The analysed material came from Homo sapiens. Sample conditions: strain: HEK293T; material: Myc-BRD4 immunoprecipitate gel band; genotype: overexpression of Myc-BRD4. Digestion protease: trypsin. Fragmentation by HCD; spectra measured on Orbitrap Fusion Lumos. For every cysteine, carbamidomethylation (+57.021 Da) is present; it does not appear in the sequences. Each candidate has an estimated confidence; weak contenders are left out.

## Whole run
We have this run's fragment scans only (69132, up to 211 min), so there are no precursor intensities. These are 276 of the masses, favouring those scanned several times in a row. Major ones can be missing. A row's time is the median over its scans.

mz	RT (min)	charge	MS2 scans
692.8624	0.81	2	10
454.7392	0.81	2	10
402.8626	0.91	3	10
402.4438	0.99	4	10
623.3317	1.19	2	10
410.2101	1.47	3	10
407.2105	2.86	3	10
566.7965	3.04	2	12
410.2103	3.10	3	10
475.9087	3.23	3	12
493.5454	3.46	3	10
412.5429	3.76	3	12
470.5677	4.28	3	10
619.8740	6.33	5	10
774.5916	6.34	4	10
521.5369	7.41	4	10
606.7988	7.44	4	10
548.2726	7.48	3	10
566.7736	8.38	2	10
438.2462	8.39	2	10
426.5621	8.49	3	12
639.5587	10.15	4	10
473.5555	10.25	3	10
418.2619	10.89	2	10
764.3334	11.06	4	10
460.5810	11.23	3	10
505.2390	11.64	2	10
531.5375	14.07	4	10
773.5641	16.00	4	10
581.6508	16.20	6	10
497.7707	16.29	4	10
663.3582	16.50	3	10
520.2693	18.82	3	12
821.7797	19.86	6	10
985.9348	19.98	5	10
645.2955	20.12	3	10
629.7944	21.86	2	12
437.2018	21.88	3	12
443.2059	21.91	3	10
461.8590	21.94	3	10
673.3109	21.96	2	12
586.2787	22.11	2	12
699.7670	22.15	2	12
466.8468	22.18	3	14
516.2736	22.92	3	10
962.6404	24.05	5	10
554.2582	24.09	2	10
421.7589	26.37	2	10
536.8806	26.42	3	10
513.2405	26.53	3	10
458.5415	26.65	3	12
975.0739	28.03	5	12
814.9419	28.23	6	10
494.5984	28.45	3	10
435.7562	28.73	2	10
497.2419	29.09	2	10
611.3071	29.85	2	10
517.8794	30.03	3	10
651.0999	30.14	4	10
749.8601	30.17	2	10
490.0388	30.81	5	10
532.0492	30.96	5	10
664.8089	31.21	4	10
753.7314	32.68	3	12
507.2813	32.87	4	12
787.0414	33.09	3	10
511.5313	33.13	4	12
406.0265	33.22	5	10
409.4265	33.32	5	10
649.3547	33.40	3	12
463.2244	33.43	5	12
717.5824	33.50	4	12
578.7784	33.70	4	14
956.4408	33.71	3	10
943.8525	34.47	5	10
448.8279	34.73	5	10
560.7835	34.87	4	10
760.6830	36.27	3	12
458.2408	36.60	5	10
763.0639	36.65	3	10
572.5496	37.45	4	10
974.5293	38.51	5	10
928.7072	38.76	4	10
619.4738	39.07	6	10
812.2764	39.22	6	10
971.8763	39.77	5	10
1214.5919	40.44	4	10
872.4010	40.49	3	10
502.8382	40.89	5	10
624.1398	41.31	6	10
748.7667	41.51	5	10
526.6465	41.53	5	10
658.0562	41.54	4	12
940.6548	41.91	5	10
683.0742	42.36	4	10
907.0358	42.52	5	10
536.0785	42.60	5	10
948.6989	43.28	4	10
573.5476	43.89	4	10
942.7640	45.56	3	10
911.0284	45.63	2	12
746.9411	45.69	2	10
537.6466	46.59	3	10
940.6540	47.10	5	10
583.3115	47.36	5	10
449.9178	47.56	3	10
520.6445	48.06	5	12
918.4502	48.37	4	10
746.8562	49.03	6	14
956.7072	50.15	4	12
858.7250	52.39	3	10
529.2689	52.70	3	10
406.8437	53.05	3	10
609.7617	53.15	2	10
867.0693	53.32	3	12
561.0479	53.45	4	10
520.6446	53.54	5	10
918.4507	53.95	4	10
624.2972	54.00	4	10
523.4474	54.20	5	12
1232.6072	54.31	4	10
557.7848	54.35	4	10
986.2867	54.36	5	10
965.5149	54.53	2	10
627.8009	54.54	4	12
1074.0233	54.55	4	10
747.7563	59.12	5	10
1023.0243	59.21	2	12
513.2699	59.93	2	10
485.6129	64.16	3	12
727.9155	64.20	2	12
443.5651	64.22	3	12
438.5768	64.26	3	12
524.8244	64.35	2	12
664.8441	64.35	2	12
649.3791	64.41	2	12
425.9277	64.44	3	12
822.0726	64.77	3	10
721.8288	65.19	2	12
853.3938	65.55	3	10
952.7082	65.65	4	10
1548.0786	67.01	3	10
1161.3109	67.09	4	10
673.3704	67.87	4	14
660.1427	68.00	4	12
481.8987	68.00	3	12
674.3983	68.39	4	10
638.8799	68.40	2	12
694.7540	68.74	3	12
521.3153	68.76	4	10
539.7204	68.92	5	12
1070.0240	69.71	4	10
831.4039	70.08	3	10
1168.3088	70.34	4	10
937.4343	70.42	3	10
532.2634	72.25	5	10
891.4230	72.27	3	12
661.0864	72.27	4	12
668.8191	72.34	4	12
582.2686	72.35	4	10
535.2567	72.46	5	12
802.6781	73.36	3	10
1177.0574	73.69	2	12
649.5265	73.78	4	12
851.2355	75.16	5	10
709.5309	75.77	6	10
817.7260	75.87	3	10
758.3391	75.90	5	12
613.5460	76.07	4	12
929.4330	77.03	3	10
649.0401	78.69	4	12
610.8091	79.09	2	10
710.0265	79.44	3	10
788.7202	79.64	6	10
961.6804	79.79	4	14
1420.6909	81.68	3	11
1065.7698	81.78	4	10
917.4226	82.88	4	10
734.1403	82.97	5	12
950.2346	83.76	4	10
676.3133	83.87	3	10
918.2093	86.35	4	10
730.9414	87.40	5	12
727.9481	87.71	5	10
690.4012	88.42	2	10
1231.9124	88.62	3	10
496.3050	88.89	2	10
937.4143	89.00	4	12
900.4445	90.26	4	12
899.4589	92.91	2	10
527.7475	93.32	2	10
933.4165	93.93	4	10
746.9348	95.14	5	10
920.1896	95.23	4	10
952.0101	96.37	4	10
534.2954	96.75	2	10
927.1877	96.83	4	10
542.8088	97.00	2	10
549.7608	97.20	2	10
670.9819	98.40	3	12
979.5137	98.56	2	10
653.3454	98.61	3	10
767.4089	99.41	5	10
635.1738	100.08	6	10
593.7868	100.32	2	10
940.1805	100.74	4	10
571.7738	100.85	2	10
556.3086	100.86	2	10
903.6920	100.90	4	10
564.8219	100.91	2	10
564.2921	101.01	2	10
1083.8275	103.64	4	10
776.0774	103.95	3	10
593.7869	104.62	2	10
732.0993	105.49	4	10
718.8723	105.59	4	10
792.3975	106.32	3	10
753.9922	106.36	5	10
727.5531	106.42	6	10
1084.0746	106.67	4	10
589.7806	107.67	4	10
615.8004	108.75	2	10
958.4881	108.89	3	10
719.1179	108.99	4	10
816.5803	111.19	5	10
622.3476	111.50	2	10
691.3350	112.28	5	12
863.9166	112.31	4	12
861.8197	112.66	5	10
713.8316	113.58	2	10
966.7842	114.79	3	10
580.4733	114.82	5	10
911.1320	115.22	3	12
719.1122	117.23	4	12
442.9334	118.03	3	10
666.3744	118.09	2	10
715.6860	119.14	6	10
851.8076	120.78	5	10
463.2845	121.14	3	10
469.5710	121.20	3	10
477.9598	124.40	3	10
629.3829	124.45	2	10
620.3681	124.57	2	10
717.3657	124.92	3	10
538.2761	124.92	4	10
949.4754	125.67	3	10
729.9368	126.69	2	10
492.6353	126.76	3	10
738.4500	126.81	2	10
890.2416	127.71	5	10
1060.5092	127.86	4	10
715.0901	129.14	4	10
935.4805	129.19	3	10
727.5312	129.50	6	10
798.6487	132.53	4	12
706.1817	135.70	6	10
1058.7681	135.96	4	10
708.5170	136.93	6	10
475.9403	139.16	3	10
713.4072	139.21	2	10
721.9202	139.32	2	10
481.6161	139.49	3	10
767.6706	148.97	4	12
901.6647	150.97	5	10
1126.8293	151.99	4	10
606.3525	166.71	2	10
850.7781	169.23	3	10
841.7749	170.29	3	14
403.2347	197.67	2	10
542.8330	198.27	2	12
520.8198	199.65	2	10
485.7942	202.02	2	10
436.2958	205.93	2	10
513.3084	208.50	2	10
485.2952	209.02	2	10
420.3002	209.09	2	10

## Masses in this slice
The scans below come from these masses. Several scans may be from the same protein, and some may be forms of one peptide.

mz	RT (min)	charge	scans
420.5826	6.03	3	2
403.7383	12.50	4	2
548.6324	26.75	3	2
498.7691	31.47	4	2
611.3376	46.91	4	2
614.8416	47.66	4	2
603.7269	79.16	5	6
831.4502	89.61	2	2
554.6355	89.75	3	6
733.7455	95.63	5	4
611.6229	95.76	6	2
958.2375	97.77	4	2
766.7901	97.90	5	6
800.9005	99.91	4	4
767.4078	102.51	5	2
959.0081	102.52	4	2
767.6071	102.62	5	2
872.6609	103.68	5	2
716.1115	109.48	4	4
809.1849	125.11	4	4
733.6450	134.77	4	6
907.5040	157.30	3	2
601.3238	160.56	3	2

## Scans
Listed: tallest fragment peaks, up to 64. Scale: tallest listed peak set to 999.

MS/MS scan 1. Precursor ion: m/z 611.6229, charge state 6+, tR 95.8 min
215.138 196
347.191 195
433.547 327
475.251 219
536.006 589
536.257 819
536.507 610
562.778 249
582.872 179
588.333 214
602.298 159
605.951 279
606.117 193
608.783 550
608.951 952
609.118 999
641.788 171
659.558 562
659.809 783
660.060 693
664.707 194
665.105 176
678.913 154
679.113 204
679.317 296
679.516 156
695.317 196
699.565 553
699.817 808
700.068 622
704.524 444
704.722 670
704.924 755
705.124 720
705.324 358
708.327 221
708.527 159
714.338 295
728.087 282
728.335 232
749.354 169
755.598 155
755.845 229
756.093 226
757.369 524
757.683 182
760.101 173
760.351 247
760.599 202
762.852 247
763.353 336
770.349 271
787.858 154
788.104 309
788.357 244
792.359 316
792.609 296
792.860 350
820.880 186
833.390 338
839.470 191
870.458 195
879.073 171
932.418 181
Best hit: KQELEEICHDLEARVEEEEERCQHLQAEK
Est. probability: 90%
Marked peaks:
| m/z | ion |
|---|---|
| 347.191 | y3 |
| 433.547 | y10+++ |
| 475.251 | y4 |
| 588.333 | y5 |
| 608.783 | p-NH3^6 |
| 608.951 | p-NH3^6 iso1 |
| 609.118 | p-NH3^6 iso2 |
| 641.788 | b10++ |
| 705.324 | y11-H2O++ |
| 714.338 | y11++ |
| 757.369 | b6 |
| 762.852 | b12++ |
| 763.353 | b12++ iso1 |
| 770.349 | y12-NH3++ |
| 833.390 | y20+++ |
| 870.458 | b7 |
| 879.073 | y21+++ |
| 932.418 | y22+++ |

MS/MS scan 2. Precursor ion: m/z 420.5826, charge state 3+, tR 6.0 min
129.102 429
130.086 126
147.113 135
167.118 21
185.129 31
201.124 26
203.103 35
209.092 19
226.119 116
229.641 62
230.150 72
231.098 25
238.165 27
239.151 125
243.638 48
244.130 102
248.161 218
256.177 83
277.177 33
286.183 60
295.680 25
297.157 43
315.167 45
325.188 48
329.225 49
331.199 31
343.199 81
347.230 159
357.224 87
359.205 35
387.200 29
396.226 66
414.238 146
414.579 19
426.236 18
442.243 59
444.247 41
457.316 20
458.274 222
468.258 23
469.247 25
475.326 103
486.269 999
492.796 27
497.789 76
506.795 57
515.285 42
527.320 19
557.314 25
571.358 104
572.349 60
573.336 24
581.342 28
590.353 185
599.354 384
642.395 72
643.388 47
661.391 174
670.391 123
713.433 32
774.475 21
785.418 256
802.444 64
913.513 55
Best hit: VRTELADKVTK
Est. probability: 99%
Marked peaks:
| m/z | ion |
|---|---|
| 129.102 | y1-H2O |
| 130.086 | y1-NH3 |
| 147.113 | y1 |
| 185.129 | int. LA |
| 201.124 | int. VT |
| 203.103 | int. TE-CO |
| 230.150 | y2-H2O |
| 231.098 | int. TE |
| 238.165 | y4++ |
| 239.151 | b2-NH3 |
| 243.638 | b4++ |
| 244.130 | int. DK |
| 248.161 | y2 |
| 256.177 | b2 |
| 295.680 | y5++ |
| 315.167 | int. ADK |
| 331.199 | y6++ |
| 343.199 | int. DKV |
| 347.230 | y3 |
| 357.224 | b3 |
| 387.200 | int. RTE |
| 414.238 | int. ADKV |
| 414.579 | p-H2O+++ |
| 444.247 | int. DKVT |
| 457.316 | y4-H2O |
| 458.274 | a4 |
| 468.258 | b4-H2O |
| 469.247 | b4-NH3 |
| 475.326 | y4 |
| 486.269 | b4 |
| 497.789 | b9-H2O++ |
| 506.795 | b9++ |
| 557.314 | b10++ |
| 571.358 | a5 |
| 581.342 | b5-H2O |
| 590.353 | y5 |
| 599.354 | b5 |
| 642.395 | a6 |
| 661.391 | y6 |
| 670.391 | b6 |
| 774.475 | y7 |
| 785.418 | b7 |
| 913.513 | b8 |

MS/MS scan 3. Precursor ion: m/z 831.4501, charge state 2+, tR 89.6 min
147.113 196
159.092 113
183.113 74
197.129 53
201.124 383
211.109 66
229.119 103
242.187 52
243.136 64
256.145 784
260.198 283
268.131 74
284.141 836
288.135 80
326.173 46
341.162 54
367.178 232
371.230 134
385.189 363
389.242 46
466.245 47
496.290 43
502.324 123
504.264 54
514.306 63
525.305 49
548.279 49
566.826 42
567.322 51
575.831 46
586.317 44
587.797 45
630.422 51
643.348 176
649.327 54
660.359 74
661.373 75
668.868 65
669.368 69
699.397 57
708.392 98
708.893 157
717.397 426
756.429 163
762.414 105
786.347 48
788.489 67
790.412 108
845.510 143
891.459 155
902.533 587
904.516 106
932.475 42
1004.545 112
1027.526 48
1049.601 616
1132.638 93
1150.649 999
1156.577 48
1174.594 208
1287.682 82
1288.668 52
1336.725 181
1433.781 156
Best hit: EVPWTFGGGTKLEIK
Est. probability: 99%
Marked peaks:
| m/z | ion |
|---|---|
| 147.113 | y1 |
| 159.092 | imm. W |
| 197.129 | int. VP |
| 201.124 | a2 |
| 211.109 | b2-H2O |
| 229.119 | b2 |
| 242.187 | y2-H2O |
| 243.136 | int. LE |
| 256.145 | int. PW-CO |
| 260.198 | y2 |
| 284.141 | int. PW |
| 288.135 | int. WT |
| 326.173 | b3 |
| 367.178 | int. PWT-H2O |
| 371.230 | y3-H2O |
| 385.189 | int. PWT |
| 389.242 | y3 |
| 502.324 | y4 |
| 525.305 | y10++ |
| 566.826 | y11-H2O++ |
| 575.831 | y11++ |
| 630.422 | y5 |
| 660.359 | y12-NH3++ |
| 668.868 | y12++ |
| 669.368 | y12++ iso1 |
| 708.392 | y13-H2O++ |
| 708.893 | y13-H2O++ iso1 |
| 717.397 | y13++ |
| 788.489 | y7 |
| 845.510 | y8 |
| 902.533 | y9 |
| 1049.601 | y10 |
| 1132.638 | y11-H2O |
| 1150.649 | y11 |
| 1336.725 | y12 |
| 1433.781 | y13 |

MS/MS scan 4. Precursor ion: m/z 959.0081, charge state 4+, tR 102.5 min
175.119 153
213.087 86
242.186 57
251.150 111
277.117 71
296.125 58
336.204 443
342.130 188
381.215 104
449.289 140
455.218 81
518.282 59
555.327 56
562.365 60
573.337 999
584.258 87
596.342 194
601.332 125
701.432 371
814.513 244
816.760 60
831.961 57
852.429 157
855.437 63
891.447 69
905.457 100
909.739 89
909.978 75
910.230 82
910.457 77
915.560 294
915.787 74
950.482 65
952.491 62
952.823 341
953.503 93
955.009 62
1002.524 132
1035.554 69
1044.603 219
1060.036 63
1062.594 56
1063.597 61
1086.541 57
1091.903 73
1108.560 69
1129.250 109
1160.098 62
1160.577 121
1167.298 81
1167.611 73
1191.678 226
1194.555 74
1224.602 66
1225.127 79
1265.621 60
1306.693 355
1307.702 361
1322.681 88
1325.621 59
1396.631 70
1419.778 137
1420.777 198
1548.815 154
Best hit: VVHIIQAREPSLRDSN(deam)PEEIEIDFETLKPSTLR
Est. probability: 70%
Also possible: VVHIIQ(deam)AREPSLRDSNPEEIEIDFETLKPSTLR (confidence 20%)
Marked peaks (top candidate):
| m/z | ion |
|---|---|
| 175.119 | y1 |
| 213.087 | int. N(deam)P |
| 242.186 | int. LK |
| 251.150 | int. HI |
| 277.117 | int. FE |
| 336.204 | b3 |
| 342.130 | int. N(deam)PE |
| 449.289 | b4 |
| 555.327 | y5-H2O |
| 562.365 | b5 |
| 573.337 | y5 |
| 596.342 | y10++ |
| 701.432 | y6 |
| 814.513 | y7 |
| 915.560 | y8 |
| 1044.603 | y9 |
| 1086.541 | b19++ |
| 1191.678 | y10 |
| 1306.693 | y11 |
| 1307.702 | y11 iso1 |
| 1419.778 | y12 |
| 1420.777 | y12 iso1 |
| 1548.815 | y13 |

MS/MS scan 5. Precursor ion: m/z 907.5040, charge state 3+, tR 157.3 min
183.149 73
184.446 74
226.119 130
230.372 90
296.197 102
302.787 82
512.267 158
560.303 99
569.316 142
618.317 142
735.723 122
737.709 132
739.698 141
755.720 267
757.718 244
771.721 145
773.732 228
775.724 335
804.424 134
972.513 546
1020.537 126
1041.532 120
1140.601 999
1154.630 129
Best hit: NKNAAQELATLLLSLPAPASVQQQSK
Est. probability: 60%
Also possible: another sequence or form (confidence 40%)
Marked peaks:
| m/z | ion |
|---|---|
| 226.119 | b2-NH3 |
| 512.267 | b10-H2O++ |
| 618.317 | y5 |
| 804.424 | y7 |
| 972.513 | y9 |
| 1041.532 | b10 |
| 1140.601 | y11 |
| 1154.630 | b11 |

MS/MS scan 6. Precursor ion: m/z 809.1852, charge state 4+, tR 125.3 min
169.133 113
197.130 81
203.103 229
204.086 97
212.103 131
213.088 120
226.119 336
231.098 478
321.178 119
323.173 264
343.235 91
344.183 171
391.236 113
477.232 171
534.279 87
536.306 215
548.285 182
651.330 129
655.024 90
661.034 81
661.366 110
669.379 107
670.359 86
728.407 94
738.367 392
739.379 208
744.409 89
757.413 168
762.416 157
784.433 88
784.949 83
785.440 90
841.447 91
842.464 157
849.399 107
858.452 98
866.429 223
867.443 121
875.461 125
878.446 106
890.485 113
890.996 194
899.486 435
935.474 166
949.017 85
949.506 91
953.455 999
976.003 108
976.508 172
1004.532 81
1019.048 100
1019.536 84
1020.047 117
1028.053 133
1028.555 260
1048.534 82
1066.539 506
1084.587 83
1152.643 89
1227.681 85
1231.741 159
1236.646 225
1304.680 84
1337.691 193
Best hit: TELADKVTKLQVELDNVTGLLSQSDSKSSK
Est. probability: 99%
Marked peaks:
| m/z | ion |
|---|---|
| 203.103 | a2 |
| 213.088 | b2-H2O |
| 231.098 | b2 |
| 321.178 | y3 |
| 343.235 | int. TKL |
| 344.183 | b3 |
| 477.232 | y9++ |
| 536.306 | y5 |
| 651.330 | y6 |
| 728.407 | b13++ |
| 738.367 | y7 |
| 757.413 | b7 |
| 784.949 | b14++ |
| 842.464 | b15++ |
| 849.399 | y8-NH3 |
| 858.452 | b8 |
| 866.429 | y8 |
| 890.485 | b16-H2O++ |
| 899.486 | b16++ |
| 949.017 | b17++ |
| 953.455 | y9 |
| 1019.048 | b19-H2O++ |
| 1019.536 | b19-NH3++ |
| 1028.053 | b19++ |
| 1028.555 | b19++ iso1 |
| 1048.534 | y10-H2O |
| 1066.539 | y10 |
| 1084.587 | b20++ |
| 1236.646 | y12 |
| 1337.691 | y13 |

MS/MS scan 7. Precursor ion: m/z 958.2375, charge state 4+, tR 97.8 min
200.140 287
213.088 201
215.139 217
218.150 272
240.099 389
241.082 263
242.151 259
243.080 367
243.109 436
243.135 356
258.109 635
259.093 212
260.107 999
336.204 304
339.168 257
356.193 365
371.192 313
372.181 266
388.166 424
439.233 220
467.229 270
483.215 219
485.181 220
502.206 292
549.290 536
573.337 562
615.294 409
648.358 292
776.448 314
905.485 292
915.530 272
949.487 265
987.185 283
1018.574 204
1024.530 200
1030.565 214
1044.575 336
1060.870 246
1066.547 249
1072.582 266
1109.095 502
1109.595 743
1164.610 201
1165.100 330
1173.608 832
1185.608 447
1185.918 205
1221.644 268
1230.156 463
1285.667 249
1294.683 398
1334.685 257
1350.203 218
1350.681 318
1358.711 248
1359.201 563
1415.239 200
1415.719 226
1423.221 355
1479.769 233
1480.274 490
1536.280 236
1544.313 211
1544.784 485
Best hit: MQQNIQELEEQLEEEESARQKLQLEKVTTEAK
Est. probability: 99%
Marked peaks:
| m/z | ion |
|---|---|
| 200.140 | y2-H2O |
| 215.139 | int. EL-CO |
| 218.150 | y2 |
| 240.099 | int. QE-H2O |
| 241.082 | int. EE-H2O |
| 242.151 | int. IQ |
| 243.080 | b2-NH3 |
| 243.109 | int. QN |
| 243.135 | int. EL |
| 258.109 | int. QE |
| 259.093 | int. EE |
| 260.107 | b2 |
| 356.193 | int. QNI |
| 371.192 | int. IQE |
| 388.166 | b3 |
| 485.181 | b4-NH3 |
| 502.206 | b4 |
| 549.290 | y5 |
| 615.294 | b5 |
| 648.358 | y6 |
| 776.448 | y7 |
| 905.485 | y8 |
| 915.530 | y16++ |
| 1018.574 | y9 |
| 1044.575 | y18++ |
| 1109.095 | y19++ |
| 1109.595 | y19++ iso1 |
| 1164.610 | y20-H2O++ |
| 1165.100 | y20-NH3++ |
| 1173.608 | y20++ |
| 1221.644 | y21-NH3++ |
| 1230.156 | y21++ |
| 1285.667 | y22-NH3++ |
| 1350.203 | y23-NH3++ |
| 1358.711 | y23++ |
| 1423.221 | y24++ |
| 1479.769 | y25++ |
| 1480.274 | y25++ iso1 |
| 1544.313 | y26++ |

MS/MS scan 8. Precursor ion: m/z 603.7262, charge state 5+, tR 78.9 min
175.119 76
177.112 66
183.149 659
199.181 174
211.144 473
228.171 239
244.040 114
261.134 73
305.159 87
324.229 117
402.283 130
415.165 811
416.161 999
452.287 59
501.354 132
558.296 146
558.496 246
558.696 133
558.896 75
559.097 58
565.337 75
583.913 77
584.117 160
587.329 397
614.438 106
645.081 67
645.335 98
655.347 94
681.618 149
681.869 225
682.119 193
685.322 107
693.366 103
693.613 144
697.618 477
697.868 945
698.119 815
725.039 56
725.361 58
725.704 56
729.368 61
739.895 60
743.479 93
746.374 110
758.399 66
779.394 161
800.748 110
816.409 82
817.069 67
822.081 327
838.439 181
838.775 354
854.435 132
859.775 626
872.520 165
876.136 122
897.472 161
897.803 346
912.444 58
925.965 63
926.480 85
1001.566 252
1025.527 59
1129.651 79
Best hit: VKPLLQVSRQEEEM(ox)MAKEEELVKVR
Est. probability: 55%
Also possible: VKPLLQVSRQEEEMM(ox)AKEEELVKVR (confidence 40%)
The fragments leave the site open.
Marked peaks (top candidate):
| m/z | ion |
|---|---|
| 175.119 | y1 |
| 211.144 | b2-NH3 |
| 228.171 | b2 |
| 324.229 | int. PLL |
| 402.283 | y3 |
| 452.287 | int. PLLQ |
| 501.354 | y4 |
| 558.296 | y23^5 |
| 558.496 | y23^5 iso1 |
| 558.696 | y23^5 iso2 |
| 558.896 | y23^5 iso3 |
| 565.337 | y9++ |
| 583.913 | y24^5 |
| 584.117 | y24^5 iso1 |
| 614.438 | y5 |
| 739.895 | y12++ |
| 743.479 | y6 |
| 746.374 | y18+++ |
| 779.394 | y19+++ |
| 822.081 | y20+++ |
| 859.775 | y21+++ |
| 872.520 | y7 |
| 897.472 | y22+++ |
| 897.803 | y22+++ iso1 |
| 1001.566 | y8 |
| 1129.651 | y9 |

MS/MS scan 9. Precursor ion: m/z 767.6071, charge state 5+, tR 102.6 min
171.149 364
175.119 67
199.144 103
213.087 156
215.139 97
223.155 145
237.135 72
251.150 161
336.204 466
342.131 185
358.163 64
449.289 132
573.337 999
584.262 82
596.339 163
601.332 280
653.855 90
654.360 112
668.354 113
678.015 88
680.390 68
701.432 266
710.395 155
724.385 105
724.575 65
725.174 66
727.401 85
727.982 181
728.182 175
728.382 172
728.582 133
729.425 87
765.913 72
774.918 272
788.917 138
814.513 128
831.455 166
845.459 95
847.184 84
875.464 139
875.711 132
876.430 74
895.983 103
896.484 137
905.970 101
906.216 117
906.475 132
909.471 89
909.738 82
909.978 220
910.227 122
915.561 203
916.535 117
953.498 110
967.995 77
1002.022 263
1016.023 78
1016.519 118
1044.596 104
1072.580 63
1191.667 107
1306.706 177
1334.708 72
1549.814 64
Best hit: VVHIIQAREPSLRDSN(deam)PEEIEIDFETLKPSTLR via the M+1 peak
Est. probability: 60%
Also possible: VVHIIQ(deam)AREPSLRDSNPEEIEIDFETLKPSTLR via the M+1 peak (confidence 20%); VVHIIQAREPSLRDSNPEEIEIDFETLKPSTLR via the M+2 peak (confidence 5%)
A deamidated peptide is hard to tell from a heavier isotope of the unmodified one.
Marked peaks (top candidate):
| m/z | ion |
|---|---|
| 171.149 | a2 |
| 175.119 | y1 |
| 199.144 | b2 |
| 213.087 | int. N(deam)P |
| 215.139 | int. TL |
| 223.155 | int. HI-CO |
| 237.135 | int. VH |
| 251.150 | int. HI |
| 336.204 | b3 |
| 342.131 | int. N(deam)PE |
| 358.163 | int. EID |
| 449.289 | b4 |
| 573.337 | y5 |
| 596.339 | y10++ |
| 653.855 | y11++ |
| 654.360 | y11++ iso1 |
| 701.432 | y6 |
| 710.395 | y12++ |
| 765.913 | y13-H2O++ |
| 774.918 | y13++ |
| 814.513 | y7 |
| 831.455 | y14++ |
| 895.983 | y15++ |
| 896.484 | y15++ iso1 |
| 915.561 | y8 |
| 1044.596 | y9 |
| 1191.667 | y10 |
| 1306.706 | y11 |

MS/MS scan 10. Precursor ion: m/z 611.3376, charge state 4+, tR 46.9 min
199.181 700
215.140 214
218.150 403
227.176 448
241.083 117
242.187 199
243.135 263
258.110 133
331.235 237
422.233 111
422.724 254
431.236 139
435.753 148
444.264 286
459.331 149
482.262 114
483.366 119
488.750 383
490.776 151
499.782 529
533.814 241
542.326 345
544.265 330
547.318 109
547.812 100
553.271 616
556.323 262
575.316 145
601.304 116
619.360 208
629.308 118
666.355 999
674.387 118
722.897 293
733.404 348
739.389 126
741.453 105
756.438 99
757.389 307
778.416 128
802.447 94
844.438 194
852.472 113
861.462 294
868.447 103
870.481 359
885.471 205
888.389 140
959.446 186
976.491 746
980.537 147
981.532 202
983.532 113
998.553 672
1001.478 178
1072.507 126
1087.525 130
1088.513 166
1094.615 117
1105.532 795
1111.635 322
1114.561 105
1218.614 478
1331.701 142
Best hit: LKKLEEEQIILEDQNCKLAK
Est. probability: 99%
Marked peaks:
| m/z | ion |
|---|---|
| 199.181 | int. II-CO |
| 215.140 | int. LE-CO |
| 218.150 | y2 |
| 227.176 | int. II |
| 242.187 | b2 |
| 243.135 | int. LE |
| 258.110 | int. EQ |
| 331.235 | y3 |
| 422.724 | y7-NH3++ |
| 431.236 | y7++ |
| 435.753 | b7++ |
| 459.331 | y4 |
| 482.262 | y12+++ |
| 483.366 | b4 |
| 488.750 | y8++ |
| 490.776 | b8-H2O++ |
| 499.782 | b8++ |
| 544.265 | y9-H2O++ |
| 547.318 | b9-H2O++ |
| 547.812 | b9-NH3++ |
| 553.271 | y9++ |
| 556.323 | b9++ |
| 601.304 | y10-NH3++ |
| 619.360 | y5 |
| 666.355 | y11++ |
| 722.897 | y12++ |
| 733.404 | y6 |
| 741.453 | b6 |
| 778.416 | y13-NH3++ |
| 844.438 | y7-NH3 |
| 861.462 | y7 |
| 976.491 | y8 |
| 980.537 | b8-H2O |
| 981.532 | b8-NH3 |
| 998.553 | b8 |
| 1087.525 | y9-H2O |
| 1088.513 | y9-NH3 |
| 1094.615 | b9-NH3 |
| 1105.532 | y9 |
| 1111.635 | b9 |
| 1218.614 | y10 |
| 1331.701 | y11 |

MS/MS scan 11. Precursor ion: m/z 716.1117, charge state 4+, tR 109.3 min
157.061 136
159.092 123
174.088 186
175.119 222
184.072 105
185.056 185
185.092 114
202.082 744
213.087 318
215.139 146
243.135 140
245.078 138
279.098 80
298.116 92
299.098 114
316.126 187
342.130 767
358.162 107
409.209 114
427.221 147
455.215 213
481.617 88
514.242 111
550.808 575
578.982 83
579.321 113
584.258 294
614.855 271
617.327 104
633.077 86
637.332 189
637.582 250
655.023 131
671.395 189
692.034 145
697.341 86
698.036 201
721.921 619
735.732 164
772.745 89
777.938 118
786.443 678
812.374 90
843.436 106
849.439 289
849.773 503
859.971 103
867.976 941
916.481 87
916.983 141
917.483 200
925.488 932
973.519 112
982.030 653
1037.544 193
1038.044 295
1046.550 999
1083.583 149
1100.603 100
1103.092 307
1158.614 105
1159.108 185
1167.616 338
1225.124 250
Best hit: DSNPEEIEIDFETLKPSTLRELER via the M+1 peak
Est. probability: 90%
Marked peaks:
| m/z | ion |
|---|---|
| 175.119 | y1 |
| 185.056 | b2-H2O |
| 299.098 | b3-H2O |
| 358.162 | int. EID |
| 481.617 | y12+++ |
| 550.808 | y9++ |
| 614.855 | y10++ |
| 671.395 | y11++ |
| 721.921 | y12++ |
| 786.443 | y13++ |
| 859.971 | y14++ |
| 917.483 | y15++ |
| 1083.583 | y9-NH3 |
| 1100.603 | y9 |

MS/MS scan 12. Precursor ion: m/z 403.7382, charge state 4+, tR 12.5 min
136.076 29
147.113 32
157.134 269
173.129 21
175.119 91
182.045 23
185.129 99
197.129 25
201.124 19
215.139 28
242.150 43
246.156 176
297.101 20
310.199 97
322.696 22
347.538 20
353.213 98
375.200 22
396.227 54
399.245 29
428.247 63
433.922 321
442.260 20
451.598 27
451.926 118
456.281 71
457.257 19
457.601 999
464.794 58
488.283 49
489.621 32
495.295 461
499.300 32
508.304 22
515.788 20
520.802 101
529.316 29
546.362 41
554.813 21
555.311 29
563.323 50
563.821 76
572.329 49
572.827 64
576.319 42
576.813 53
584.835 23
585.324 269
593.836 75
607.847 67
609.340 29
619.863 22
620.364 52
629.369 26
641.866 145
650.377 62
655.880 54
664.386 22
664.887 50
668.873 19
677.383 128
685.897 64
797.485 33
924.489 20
Best hit: GALALEEKRRLEAR
Est. probability: 99%
Marked peaks:
| m/z | ion |
|---|---|
| 157.134 | int. AL-CO |
| 175.119 | y1 |
| 185.129 | int. AL |
| 242.150 | b3 |
| 246.156 | y2 |
| 310.199 | y7+++ |
| 322.696 | y5++ |
| 353.213 | y8+++ |
| 375.200 | y3 |
| 396.227 | y9+++ |
| 433.922 | y10+++ |
| 456.281 | y7-NH3++ |
| 457.601 | y11+++ |
| 464.794 | y7++ |
| 488.283 | y4 |
| 495.295 | y12+++ |
| 520.802 | y8-NH3++ |
| 529.316 | y8++ |
| 555.311 | b6 |
| 584.835 | y9-H2O++ |
| 585.324 | y9-NH3++ |
| 593.836 | y9++ |
| 641.866 | y10-NH3++ |
| 650.377 | y10++ |
| 677.383 | y11-NH3++ |
| 685.897 | y11++ |

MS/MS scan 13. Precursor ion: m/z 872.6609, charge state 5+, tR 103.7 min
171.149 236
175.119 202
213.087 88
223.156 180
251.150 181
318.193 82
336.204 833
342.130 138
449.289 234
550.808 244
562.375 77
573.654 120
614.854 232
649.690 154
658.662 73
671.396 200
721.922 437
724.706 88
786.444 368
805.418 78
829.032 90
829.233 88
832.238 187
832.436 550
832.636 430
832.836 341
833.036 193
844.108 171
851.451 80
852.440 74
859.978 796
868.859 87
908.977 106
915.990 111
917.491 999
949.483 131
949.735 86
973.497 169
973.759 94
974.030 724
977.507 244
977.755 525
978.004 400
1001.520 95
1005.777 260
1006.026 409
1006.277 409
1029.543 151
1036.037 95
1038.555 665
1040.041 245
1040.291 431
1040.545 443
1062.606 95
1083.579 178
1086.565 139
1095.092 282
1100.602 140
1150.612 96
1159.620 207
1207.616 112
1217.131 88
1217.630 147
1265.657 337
Best hit: VVHIIQAREPSLRDSNPEEIEIDFETLKPSTLRELER
Est. probability: 90%
Marked peaks:
| m/z | ion |
|---|---|
| 171.149 | a2 |
| 175.119 | y1 |
| 223.156 | int. HI-CO |
| 251.150 | int. HI |
| 318.193 | b3-H2O |
| 336.204 | b3 |
| 449.289 | b4 |
| 550.808 | y9++ |
| 562.375 | b5 |
| 573.654 | y14+++ |
| 614.854 | y10++ |
| 649.690 | y16+++ |
| 671.396 | y11++ |
| 721.922 | y12++ |
| 786.444 | y13++ |
| 833.036 | y35^5 |
| 859.978 | y14++ |
| 908.977 | y15-NH3++ |
| 917.491 | y15++ |
| 974.030 | y16++ |
| 1029.543 | y17-H2O++ |
| 1038.555 | y17++ |
| 1083.579 | y9-NH3 |
| 1095.092 | y18++ |
| 1100.602 | y9 |
| 1150.612 | y19-H2O++ |
| 1159.620 | y19++ |

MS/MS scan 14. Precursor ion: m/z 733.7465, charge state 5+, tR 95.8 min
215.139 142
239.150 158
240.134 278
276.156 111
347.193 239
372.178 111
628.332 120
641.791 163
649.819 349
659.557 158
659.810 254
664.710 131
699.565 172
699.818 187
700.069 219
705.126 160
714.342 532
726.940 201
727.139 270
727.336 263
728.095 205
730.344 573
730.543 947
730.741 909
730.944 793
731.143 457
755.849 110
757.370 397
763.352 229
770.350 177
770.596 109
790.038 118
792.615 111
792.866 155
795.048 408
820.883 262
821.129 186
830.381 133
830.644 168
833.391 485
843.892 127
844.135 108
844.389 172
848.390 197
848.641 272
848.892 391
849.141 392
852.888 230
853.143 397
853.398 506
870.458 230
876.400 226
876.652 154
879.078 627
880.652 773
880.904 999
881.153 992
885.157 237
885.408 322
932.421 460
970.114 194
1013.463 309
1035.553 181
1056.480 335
Same neutral mass as scan 1, in a different charge state and at about the same time. Shared peaks include scan 1's b6, b7, b10++, y3, y11++, y20+++, y21+++ and y22+++.
Best hit: KQELEEICHDLEARVEEEEERCQHLQAEK
Est. probability: 90%
Marked peaks:
| m/z | ion |
|---|---|
| 239.150 | b2-H2O |
| 240.134 | b2-NH3 |
| 276.156 | y2 |
| 347.193 | y3 |
| 372.178 | int. ELE |
| 628.332 | b5 |
| 641.791 | b10++ |
| 649.819 | y10++ |
| 714.342 | y11++ |
| 730.344 | p-NH3^5 |
| 730.543 | p-NH3^5 iso1 |
| 730.741 | p-NH3^5 iso2 |
| 730.944 | p-NH3^5 iso3 |
| 757.370 | b6 |
| 770.350 | y12-NH3++ |
| 795.048 | y19+++ |
| 833.391 | y20+++ |
| 870.458 | b7 |
| 879.078 | y21+++ |
| 932.421 | y22+++ |
| 970.114 | y23+++ |

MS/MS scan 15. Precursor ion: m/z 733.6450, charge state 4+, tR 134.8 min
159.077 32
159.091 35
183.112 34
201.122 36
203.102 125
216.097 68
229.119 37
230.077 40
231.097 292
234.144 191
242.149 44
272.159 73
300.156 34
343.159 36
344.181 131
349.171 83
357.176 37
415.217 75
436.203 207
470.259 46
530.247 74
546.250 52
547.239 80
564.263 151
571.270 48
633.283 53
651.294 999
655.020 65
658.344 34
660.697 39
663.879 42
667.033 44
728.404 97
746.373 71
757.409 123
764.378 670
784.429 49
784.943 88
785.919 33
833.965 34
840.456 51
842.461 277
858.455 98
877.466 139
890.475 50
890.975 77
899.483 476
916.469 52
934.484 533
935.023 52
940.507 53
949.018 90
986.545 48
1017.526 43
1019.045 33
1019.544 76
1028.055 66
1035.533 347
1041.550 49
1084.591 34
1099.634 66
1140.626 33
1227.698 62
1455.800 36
Relative to scan 6, this peptide measures about 302.16 Da lighter. Shared peaks include that scan's b8, b13++, b14++, b15++, b16++, b17++, b19++ and b20++. Moved by the same mass: scan 6's y5 to 234.144 (y2 here), y6 to 349.171 (y3 here), y7 to 436.203 (y4 here), y8 to 564.263 (y5 here), y9 to 651.294 (y6 here).
Best hit: TELADKVTKLQVELDNVTGLLSQSDSK
Est. probability: 99%
Marked peaks:
| m/z | ion |
|---|---|
| 159.077 | int. TG |
| 183.112 | int. VT-H2O |
| 201.122 | int. VT |
| 203.102 | a2 |
| 216.097 | int. SQ |
| 229.119 | int. VE |
| 230.077 | int. DN |
| 231.097 | b2 |
| 234.144 | y2 |
| 242.149 | int. LQ |
| 272.159 | int. TGL |
| 300.156 | int. LAD |
| 343.159 | int. LDN |
| 344.181 | b3 |
| 349.171 | y3 |
| 357.176 | int. QVE |
| 415.217 | b4 |
| 436.203 | y4 |
| 470.259 | int. LQVE |
| 530.247 | b5 |
| 546.250 | y5-H2O |
| 547.239 | y5-NH3 |
| 564.263 | y5 |
| 633.283 | y6-H2O |
| 651.294 | y6 |
| 658.344 | b6 |
| 663.879 | b12++ |
| 728.404 | b13++ |
| 746.373 | y7-H2O |
| 757.409 | b7 |
| 764.378 | y7 |
| 784.943 | b14++ |
| 842.461 | b15++ |
| 858.455 | b8 |
| 877.466 | y8 |
| 890.475 | b16-H2O++ |
| 890.975 | b16-NH3++ |
| 899.483 | b16++ |
| 916.469 | y9-H2O |
| 934.484 | y9 |
| 940.507 | b17-NH3++ |
| 949.018 | b17++ |
| 986.545 | b9 |
| 1017.526 | y10-H2O |
| 1019.045 | b19-H2O++ |
| 1019.544 | b19-NH3++ |
| 1028.055 | b19++ |
| 1035.533 | y10 |
| 1084.591 | b20++ |
| 1099.634 | b10 |
| 1227.698 | b11 |
| 1455.800 | b13 |

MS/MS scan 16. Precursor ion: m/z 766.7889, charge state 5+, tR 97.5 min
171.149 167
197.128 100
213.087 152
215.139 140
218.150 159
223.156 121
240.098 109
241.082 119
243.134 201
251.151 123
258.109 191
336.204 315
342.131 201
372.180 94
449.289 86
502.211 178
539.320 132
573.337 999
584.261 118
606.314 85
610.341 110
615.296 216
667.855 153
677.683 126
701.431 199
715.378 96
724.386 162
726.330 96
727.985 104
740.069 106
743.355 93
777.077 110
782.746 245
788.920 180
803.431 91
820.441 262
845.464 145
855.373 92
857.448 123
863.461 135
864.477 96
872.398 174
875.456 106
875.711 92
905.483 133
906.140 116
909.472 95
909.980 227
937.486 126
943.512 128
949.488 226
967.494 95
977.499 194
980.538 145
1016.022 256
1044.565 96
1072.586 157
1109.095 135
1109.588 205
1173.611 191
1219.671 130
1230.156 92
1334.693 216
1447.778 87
The same neutral mass as scan 7, at another charge and at about the same time. The peaks in common include scan 7's b4, b5, y2, y18++, y19++, y20++ and y21++.
Best hit: MQQNIQELEEQLEEEESARQKLQLEKVTTEAK
Est. probability: 90%
Marked peaks:
| m/z | ion |
|---|---|
| 218.150 | y2 |
| 372.180 | int. ELE |
| 502.211 | b4 |
| 615.296 | b5 |
| 726.330 | b6-NH3 |
| 743.355 | b6 |
| 782.746 | y20+++ |
| 820.441 | y21+++ |
| 855.373 | b7-NH3 |
| 872.398 | b7 |
| 906.140 | y23+++ |
| 1044.565 | y18++ |
| 1109.095 | y19++ |
| 1109.588 | y19++ iso1 |
| 1173.611 | y20++ |
| 1230.156 | y21++ |

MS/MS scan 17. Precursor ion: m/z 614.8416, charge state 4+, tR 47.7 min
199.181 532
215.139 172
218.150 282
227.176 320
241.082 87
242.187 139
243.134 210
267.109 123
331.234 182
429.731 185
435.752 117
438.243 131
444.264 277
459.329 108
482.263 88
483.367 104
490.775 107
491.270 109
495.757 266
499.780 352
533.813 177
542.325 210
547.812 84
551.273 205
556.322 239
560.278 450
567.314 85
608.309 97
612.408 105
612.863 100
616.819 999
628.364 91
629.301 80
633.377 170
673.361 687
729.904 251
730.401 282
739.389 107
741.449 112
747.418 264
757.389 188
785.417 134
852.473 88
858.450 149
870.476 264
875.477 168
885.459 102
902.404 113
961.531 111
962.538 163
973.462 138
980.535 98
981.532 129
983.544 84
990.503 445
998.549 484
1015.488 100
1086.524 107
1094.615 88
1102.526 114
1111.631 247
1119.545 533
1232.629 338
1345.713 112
Relative to scan 10, the neutral mass is about 14.02 Da heavier. Shared peaks include scan 10's b6, b7++, b8, b8++, b9, b9++, y2 and y3. Shifted by that mass, divided by the ion's charge: that scan's y5 to 633.377, y6 to 747.418, y7 to 875.477, y7++ to 438.243, y8 to 990.503.
Best hit: LKKLEEEQIILEDQNCK(me)LAK
Est. probability: 99%
Marked peaks:
| m/z | ion |
|---|---|
| 199.181 | int. II-CO |
| 215.139 | int. LE-CO |
| 218.150 | y2 |
| 227.176 | int. II |
| 242.187 | b2 |
| 243.134 | int. LE |
| 331.234 | y3 |
| 429.731 | y7-NH3++ |
| 435.752 | b7++ |
| 438.243 | y7++ |
| 483.367 | b4 |
| 490.775 | b8-H2O++ |
| 491.270 | b8-NH3++ |
| 495.757 | y8++ |
| 499.780 | b8++ |
| 547.812 | b9-NH3++ |
| 551.273 | y9-H2O++ |
| 556.322 | b9++ |
| 560.278 | y9++ |
| 608.309 | y10-NH3++ |
| 612.408 | b5 |
| 612.863 | b10++ |
| 616.819 | y10++ |
| 633.377 | y5 |
| 673.361 | y11++ |
| 729.904 | y12++ |
| 730.401 | y12++ iso1 |
| 741.449 | b6 |
| 747.418 | y6 |
| 785.417 | y13-NH3++ |
| 858.450 | y14++ |
| 875.477 | y7 |
| 980.535 | b8-H2O |
| 981.532 | b8-NH3 |
| 990.503 | y8 |
| 998.549 | b8 |
| 1094.615 | b9-NH3 |
| 1102.526 | y9-NH3 |
| 1111.631 | b9 |
| 1119.545 | y9 |
| 1232.629 | y10 |
| 1345.713 | y11 |

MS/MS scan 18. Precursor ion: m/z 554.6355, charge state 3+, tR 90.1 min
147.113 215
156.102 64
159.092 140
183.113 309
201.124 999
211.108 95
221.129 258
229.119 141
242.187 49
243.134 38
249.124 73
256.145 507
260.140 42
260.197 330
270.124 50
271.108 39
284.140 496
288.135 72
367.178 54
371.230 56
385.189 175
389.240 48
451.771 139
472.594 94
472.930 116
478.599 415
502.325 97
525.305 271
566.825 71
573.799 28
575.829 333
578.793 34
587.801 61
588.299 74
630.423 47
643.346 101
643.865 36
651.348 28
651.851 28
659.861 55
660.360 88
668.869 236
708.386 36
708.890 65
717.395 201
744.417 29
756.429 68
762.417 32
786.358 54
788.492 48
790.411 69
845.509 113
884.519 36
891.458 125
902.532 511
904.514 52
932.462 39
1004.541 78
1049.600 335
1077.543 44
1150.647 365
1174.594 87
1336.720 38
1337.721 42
Same neutral mass as scan 3, at another charge and at about the same time. The peaks in common include that scan's y9, y10, y10++, y11, y11++, y12, y12++ and y13++.
Best hit: EVPWTFGGGTKLEIK
Est. probability: 99%
Marked peaks:
| m/z | ion |
|---|---|
| 147.113 | y1 |
| 159.092 | imm. W |
| 201.124 | a2 |
| 211.108 | b2-H2O |
| 221.129 | int. TF-CO |
| 229.119 | b2 |
| 242.187 | y2-H2O |
| 243.134 | int. LE |
| 249.124 | int. TF |
| 256.145 | int. PW-CO |
| 260.140 | int. WT-CO |
| 260.197 | y2 |
| 270.124 | int. WT-H2O |
| 284.140 | int. PW |
| 288.135 | int. WT |
| 367.178 | int. PWT-H2O |
| 371.230 | y3-H2O |
| 385.189 | int. PWT |
| 389.240 | y3 |
| 451.771 | y9++ |
| 478.599 | y13+++ |
| 502.325 | y4 |
| 525.305 | y10++ |
| 566.825 | y11-H2O++ |
| 575.829 | y11++ |
| 630.423 | y5 |
| 659.861 | y12-H2O++ |
| 660.360 | y12-NH3++ |
| 668.869 | y12++ |
| 708.386 | y13-H2O++ |
| 717.395 | y13++ |
| 788.492 | y7 |
| 845.509 | y8 |
| 884.519 | y9-H2O |
| 902.532 | y9 |
| 1049.600 | y10 |
| 1150.647 | y11 |
| 1336.720 | y12 |
| 1337.721 | y12 iso1 |

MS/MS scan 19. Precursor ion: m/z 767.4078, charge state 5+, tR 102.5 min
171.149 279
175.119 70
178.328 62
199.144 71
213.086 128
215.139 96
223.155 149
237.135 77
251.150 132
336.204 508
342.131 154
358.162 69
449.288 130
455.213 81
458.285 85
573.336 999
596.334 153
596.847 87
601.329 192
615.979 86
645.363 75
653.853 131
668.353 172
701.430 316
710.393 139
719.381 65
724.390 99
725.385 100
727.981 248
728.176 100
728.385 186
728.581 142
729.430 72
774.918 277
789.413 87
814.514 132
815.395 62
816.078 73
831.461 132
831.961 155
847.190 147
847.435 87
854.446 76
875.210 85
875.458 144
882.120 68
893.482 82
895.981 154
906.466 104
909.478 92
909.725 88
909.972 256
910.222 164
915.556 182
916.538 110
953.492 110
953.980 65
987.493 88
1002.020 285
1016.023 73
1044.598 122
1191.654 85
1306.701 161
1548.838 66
Compared with scan 13, the neutral mass is about 526.27 Da lighter. The peaks in common include that scan's b3, b4 and y1.
Best hit: VVHIIQAREPSLRDSN(deam)PEEIEIDFETLKPSTLR
Est. probability: 65%
Also possible: VVHIIQ(deam)AREPSLRDSNPEEIEIDFETLKPSTLR (confidence 20%); another sequence or form (confidence 15%)
Marked peaks (top candidate):
| m/z | ion |
|---|---|
| 171.149 | a2 |
| 175.119 | y1 |
| 199.144 | b2 |
| 213.086 | int. N(deam)P |
| 215.139 | int. TL |
| 223.155 | int. HI-CO |
| 237.135 | int. VH |
| 251.150 | int. HI |
| 336.204 | b3 |
| 342.131 | int. N(deam)PE |
| 358.162 | int. EID |
| 449.288 | b4 |
| 458.285 | y8++ |
| 573.336 | y5 |
| 596.334 | y10++ |
| 653.853 | y11++ |
| 701.430 | y6 |
| 710.393 | y12++ |
| 774.918 | y13++ |
| 814.514 | y7 |
| 831.461 | y14++ |
| 831.961 | y14++ iso1 |
| 895.981 | y15++ |
| 915.556 | y8 |
| 1044.598 | y9 |
| 1306.701 | y11 |
| 1548.838 | y13 |

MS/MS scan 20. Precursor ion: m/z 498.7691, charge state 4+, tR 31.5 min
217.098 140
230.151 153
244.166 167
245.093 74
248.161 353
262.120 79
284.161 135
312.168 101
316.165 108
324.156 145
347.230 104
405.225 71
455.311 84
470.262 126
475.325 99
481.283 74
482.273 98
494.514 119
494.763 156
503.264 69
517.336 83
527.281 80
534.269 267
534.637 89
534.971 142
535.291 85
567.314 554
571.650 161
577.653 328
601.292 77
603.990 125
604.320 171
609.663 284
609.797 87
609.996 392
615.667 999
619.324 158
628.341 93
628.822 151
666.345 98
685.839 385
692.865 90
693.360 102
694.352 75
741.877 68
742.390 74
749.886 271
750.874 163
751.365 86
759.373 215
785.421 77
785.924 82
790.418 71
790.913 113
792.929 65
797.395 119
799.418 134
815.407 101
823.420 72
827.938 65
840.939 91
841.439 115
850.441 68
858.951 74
Against scan 2, this peptide measures about 732.32 Da heavier. Recurring here: scan 2's y2, y3 and y4. Shifted by that mass, divided by the ion's charge: scan 2's b4++ to 609.797 (b10++ here).
Best hit: FNEGERVRTELADKVTK
Est. probability: 99%
Marked peaks:
| m/z | ion |
|---|---|
| 230.151 | y2-H2O |
| 245.093 | b2-NH3 |
| 248.161 | y2 |
| 262.120 | b2 |
| 347.230 | y3 |
| 475.325 | y4 |
| 494.514 | p-NH3++++ |
| 494.763 | p-NH3++++ iso1 |
| 534.637 | y14+++ |
| 534.971 | y14+++ iso1 |
| 577.653 | y15+++ |
| 609.797 | b10++ |
| 615.667 | y16+++ |
| 666.345 | b11++ |
| 759.373 | b13++ |
| 823.420 | b14++ |

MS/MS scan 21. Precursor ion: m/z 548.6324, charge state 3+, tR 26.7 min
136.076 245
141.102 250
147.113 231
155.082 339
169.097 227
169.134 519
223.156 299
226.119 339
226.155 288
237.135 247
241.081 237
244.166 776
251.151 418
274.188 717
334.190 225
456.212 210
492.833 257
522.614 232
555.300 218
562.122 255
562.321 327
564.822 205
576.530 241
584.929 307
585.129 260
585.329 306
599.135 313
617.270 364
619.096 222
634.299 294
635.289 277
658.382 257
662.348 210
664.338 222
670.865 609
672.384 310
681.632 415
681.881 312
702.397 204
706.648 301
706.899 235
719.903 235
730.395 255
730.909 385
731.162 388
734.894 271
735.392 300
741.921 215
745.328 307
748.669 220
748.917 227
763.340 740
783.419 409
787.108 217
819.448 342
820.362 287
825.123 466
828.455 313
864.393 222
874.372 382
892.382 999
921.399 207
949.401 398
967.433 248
Best hit: no reliable match

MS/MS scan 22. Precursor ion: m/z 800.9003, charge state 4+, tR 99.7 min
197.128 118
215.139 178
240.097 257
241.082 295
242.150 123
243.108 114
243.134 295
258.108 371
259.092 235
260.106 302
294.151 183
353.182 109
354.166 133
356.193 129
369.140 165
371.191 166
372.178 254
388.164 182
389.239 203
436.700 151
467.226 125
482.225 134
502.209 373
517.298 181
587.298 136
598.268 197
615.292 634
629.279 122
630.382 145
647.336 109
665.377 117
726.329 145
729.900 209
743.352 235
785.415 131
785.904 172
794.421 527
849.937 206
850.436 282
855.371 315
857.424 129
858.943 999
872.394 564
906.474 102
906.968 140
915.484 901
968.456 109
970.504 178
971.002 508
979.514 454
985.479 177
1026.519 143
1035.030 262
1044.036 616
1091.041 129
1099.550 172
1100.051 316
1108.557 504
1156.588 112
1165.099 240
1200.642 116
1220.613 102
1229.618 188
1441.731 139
Against scan 16, this peptide measures about 629.34 Da lighter. The peaks in common include that scan's b4, b5, b6 and b7. Shifted by that mass, divided by the ion's charge: that scan's y18++ to 729.900 (y12++ here), y19++ to 794.421 (y13++ here), y20++ to 858.943 (y14++ here), y21++ to 915.484 (y15++ here).
Best hit: MQQNIQELEEQLEEEESARQKLQLEK
Est. probability: 99%
Marked peaks:
| m/z | ion |
|---|---|
| 215.139 | int. EL-CO |
| 240.097 | int. QE-H2O |
| 241.082 | int. EE-H2O |
| 242.150 | int. IQ |
| 243.108 | int. QN |
| 243.134 | int. EL |
| 258.108 | int. QE |
| 259.092 | int. EE |
| 260.106 | b2 |
| 353.182 | int. IQE-H2O |
| 354.166 | int. ELE-H2O |
| 356.193 | int. QNI |
| 371.191 | int. IQE |
| 372.178 | int. ELE |
| 388.164 | b3 |
| 389.239 | y3 |
| 502.209 | b4 |
| 517.298 | y4 |
| 587.298 | a5 |
| 598.268 | b5-NH3 |
| 615.292 | b5 |
| 630.382 | y5 |
| 665.377 | y11++ |
| 726.329 | b6-NH3 |
| 729.900 | y12++ |
| 743.352 | b6 |
| 785.415 | y13-H2O++ |
| 785.904 | y13-NH3++ |
| 794.421 | y13++ |
| 849.937 | y14-H2O++ |
| 850.436 | y14-NH3++ |
| 855.371 | b7-NH3 |
| 858.943 | y14++ |
| 872.394 | b7 |
| 906.474 | y15-H2O++ |
| 906.968 | y15-NH3++ |
| 915.484 | y15++ |
| 968.456 | b8-NH3 |
| 970.504 | y16-H2O++ |
| 971.002 | y16-NH3++ |
| 979.514 | y16++ |
| 985.479 | b8 |
| 1035.030 | y17-H2O++ |
| 1044.036 | y17++ |
| 1099.550 | y18-H2O++ |
| 1100.051 | y18-NH3++ |
| 1108.557 | y18++ |
| 1156.588 | y19-NH3++ |
| 1165.099 | y19++ |
| 1220.613 | y20-H2O++ |
| 1229.618 | y20++ |

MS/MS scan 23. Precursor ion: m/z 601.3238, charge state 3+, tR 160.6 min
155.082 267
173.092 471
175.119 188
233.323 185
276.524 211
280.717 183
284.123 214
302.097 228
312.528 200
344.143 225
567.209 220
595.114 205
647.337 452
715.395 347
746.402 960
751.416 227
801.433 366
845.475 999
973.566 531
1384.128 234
Best hit: EATADDLIKVVEELTR
Est. probability: 90%
Marked peaks:
| m/z | ion |
|---|---|
| 173.092 | a2 |
| 175.119 | y1 |
| 284.123 | b3-H2O |
| 302.097 | int. ADD |
| 344.143 | int. DDL |
| 647.337 | y5 |
| 715.395 | y12++ |
| 746.402 | y6 |
| 801.433 | y14++ |
| 845.475 | y7 |
| 973.566 | y8 |

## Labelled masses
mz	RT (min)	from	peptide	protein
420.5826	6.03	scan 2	VRTELADKVTK	MYH9
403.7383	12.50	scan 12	GALALEEKRRLEAR	MYH9
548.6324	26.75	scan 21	not assigned	-
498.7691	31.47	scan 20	FNEGERVRTELADKVTK	MYH9
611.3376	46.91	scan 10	LKKLEEEQIILEDQNCKLAK	MYH9
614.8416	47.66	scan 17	LKKLEEEQIILEDQNCK(me)LAK	MYH9
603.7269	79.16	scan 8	VKPLLQVSRQEEEM(ox)MAKEEELVKVR (site uncertain)	MYH9
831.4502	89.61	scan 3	EVPWTFGGGTKLEIK	-
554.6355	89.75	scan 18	EVPWTFGGGTKLEIK	-
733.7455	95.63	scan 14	KQELEEICHDLEARVEEEEERCQHLQAEK	MYH9
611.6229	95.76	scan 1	KQELEEICHDLEARVEEEEERCQHLQAEK	MYH9
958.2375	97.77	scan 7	MQQNIQELEEQLEEEESARQKLQLEKVTTEAK	MYH9
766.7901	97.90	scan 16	MQQNIQELEEQLEEEESARQKLQLEKVTTEAK	MYH9
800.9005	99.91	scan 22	MQQNIQELEEQLEEEESARQKLQLEK	MYH9
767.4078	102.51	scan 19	VVHIIQAREPSLRDSN(deam)PEEIEIDFETLKPSTLR (uncertain)	BRD2
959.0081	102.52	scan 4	VVHIIQAREPSLRDSN(deam)PEEIEIDFETLKPSTLR (uncertain)	BRD2
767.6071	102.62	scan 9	VVHIIQAREPSLRDSN(deam)PEEIEIDFETLKPSTLR via the M+1 peak (uncertain)	BRD2
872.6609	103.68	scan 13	VVHIIQAREPSLRDSNPEEIEIDFETLKPSTLRELER	BRD2
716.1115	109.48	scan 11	DSNPEEIEIDFETLKPSTLRELER via the M+1 peak	BRD2
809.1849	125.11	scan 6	TELADKVTKLQVELDNVTGLLSQSDSKSSK	MYH9
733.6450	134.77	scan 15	TELADKVTKLQVELDNVTGLLSQSDSK	MYH9
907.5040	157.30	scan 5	NKNAAQELATLLLSLPAPASVQQQSK (uncertain)	UBR4, if the peptide is right
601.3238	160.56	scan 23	EATADDLIKVVEELTR	DDB1

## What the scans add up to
- Scans 1, 2, 6, 7, 8, 10, 12, 14, 15, 16, 17, 20 and 22: 10 peptides of Myosin-9 (MYH9, P35579). These scans cover residues 834-858, 910-938, 941-992, 1261-1298 and 1717-1730 of its 1960 residues.
- Scans 4, 9, 11, 13 and 19: 3 peptides of Bromodomain-containing protein 2 (BRD2, P25440). These scans cover residues 665-701 of its 801 residues.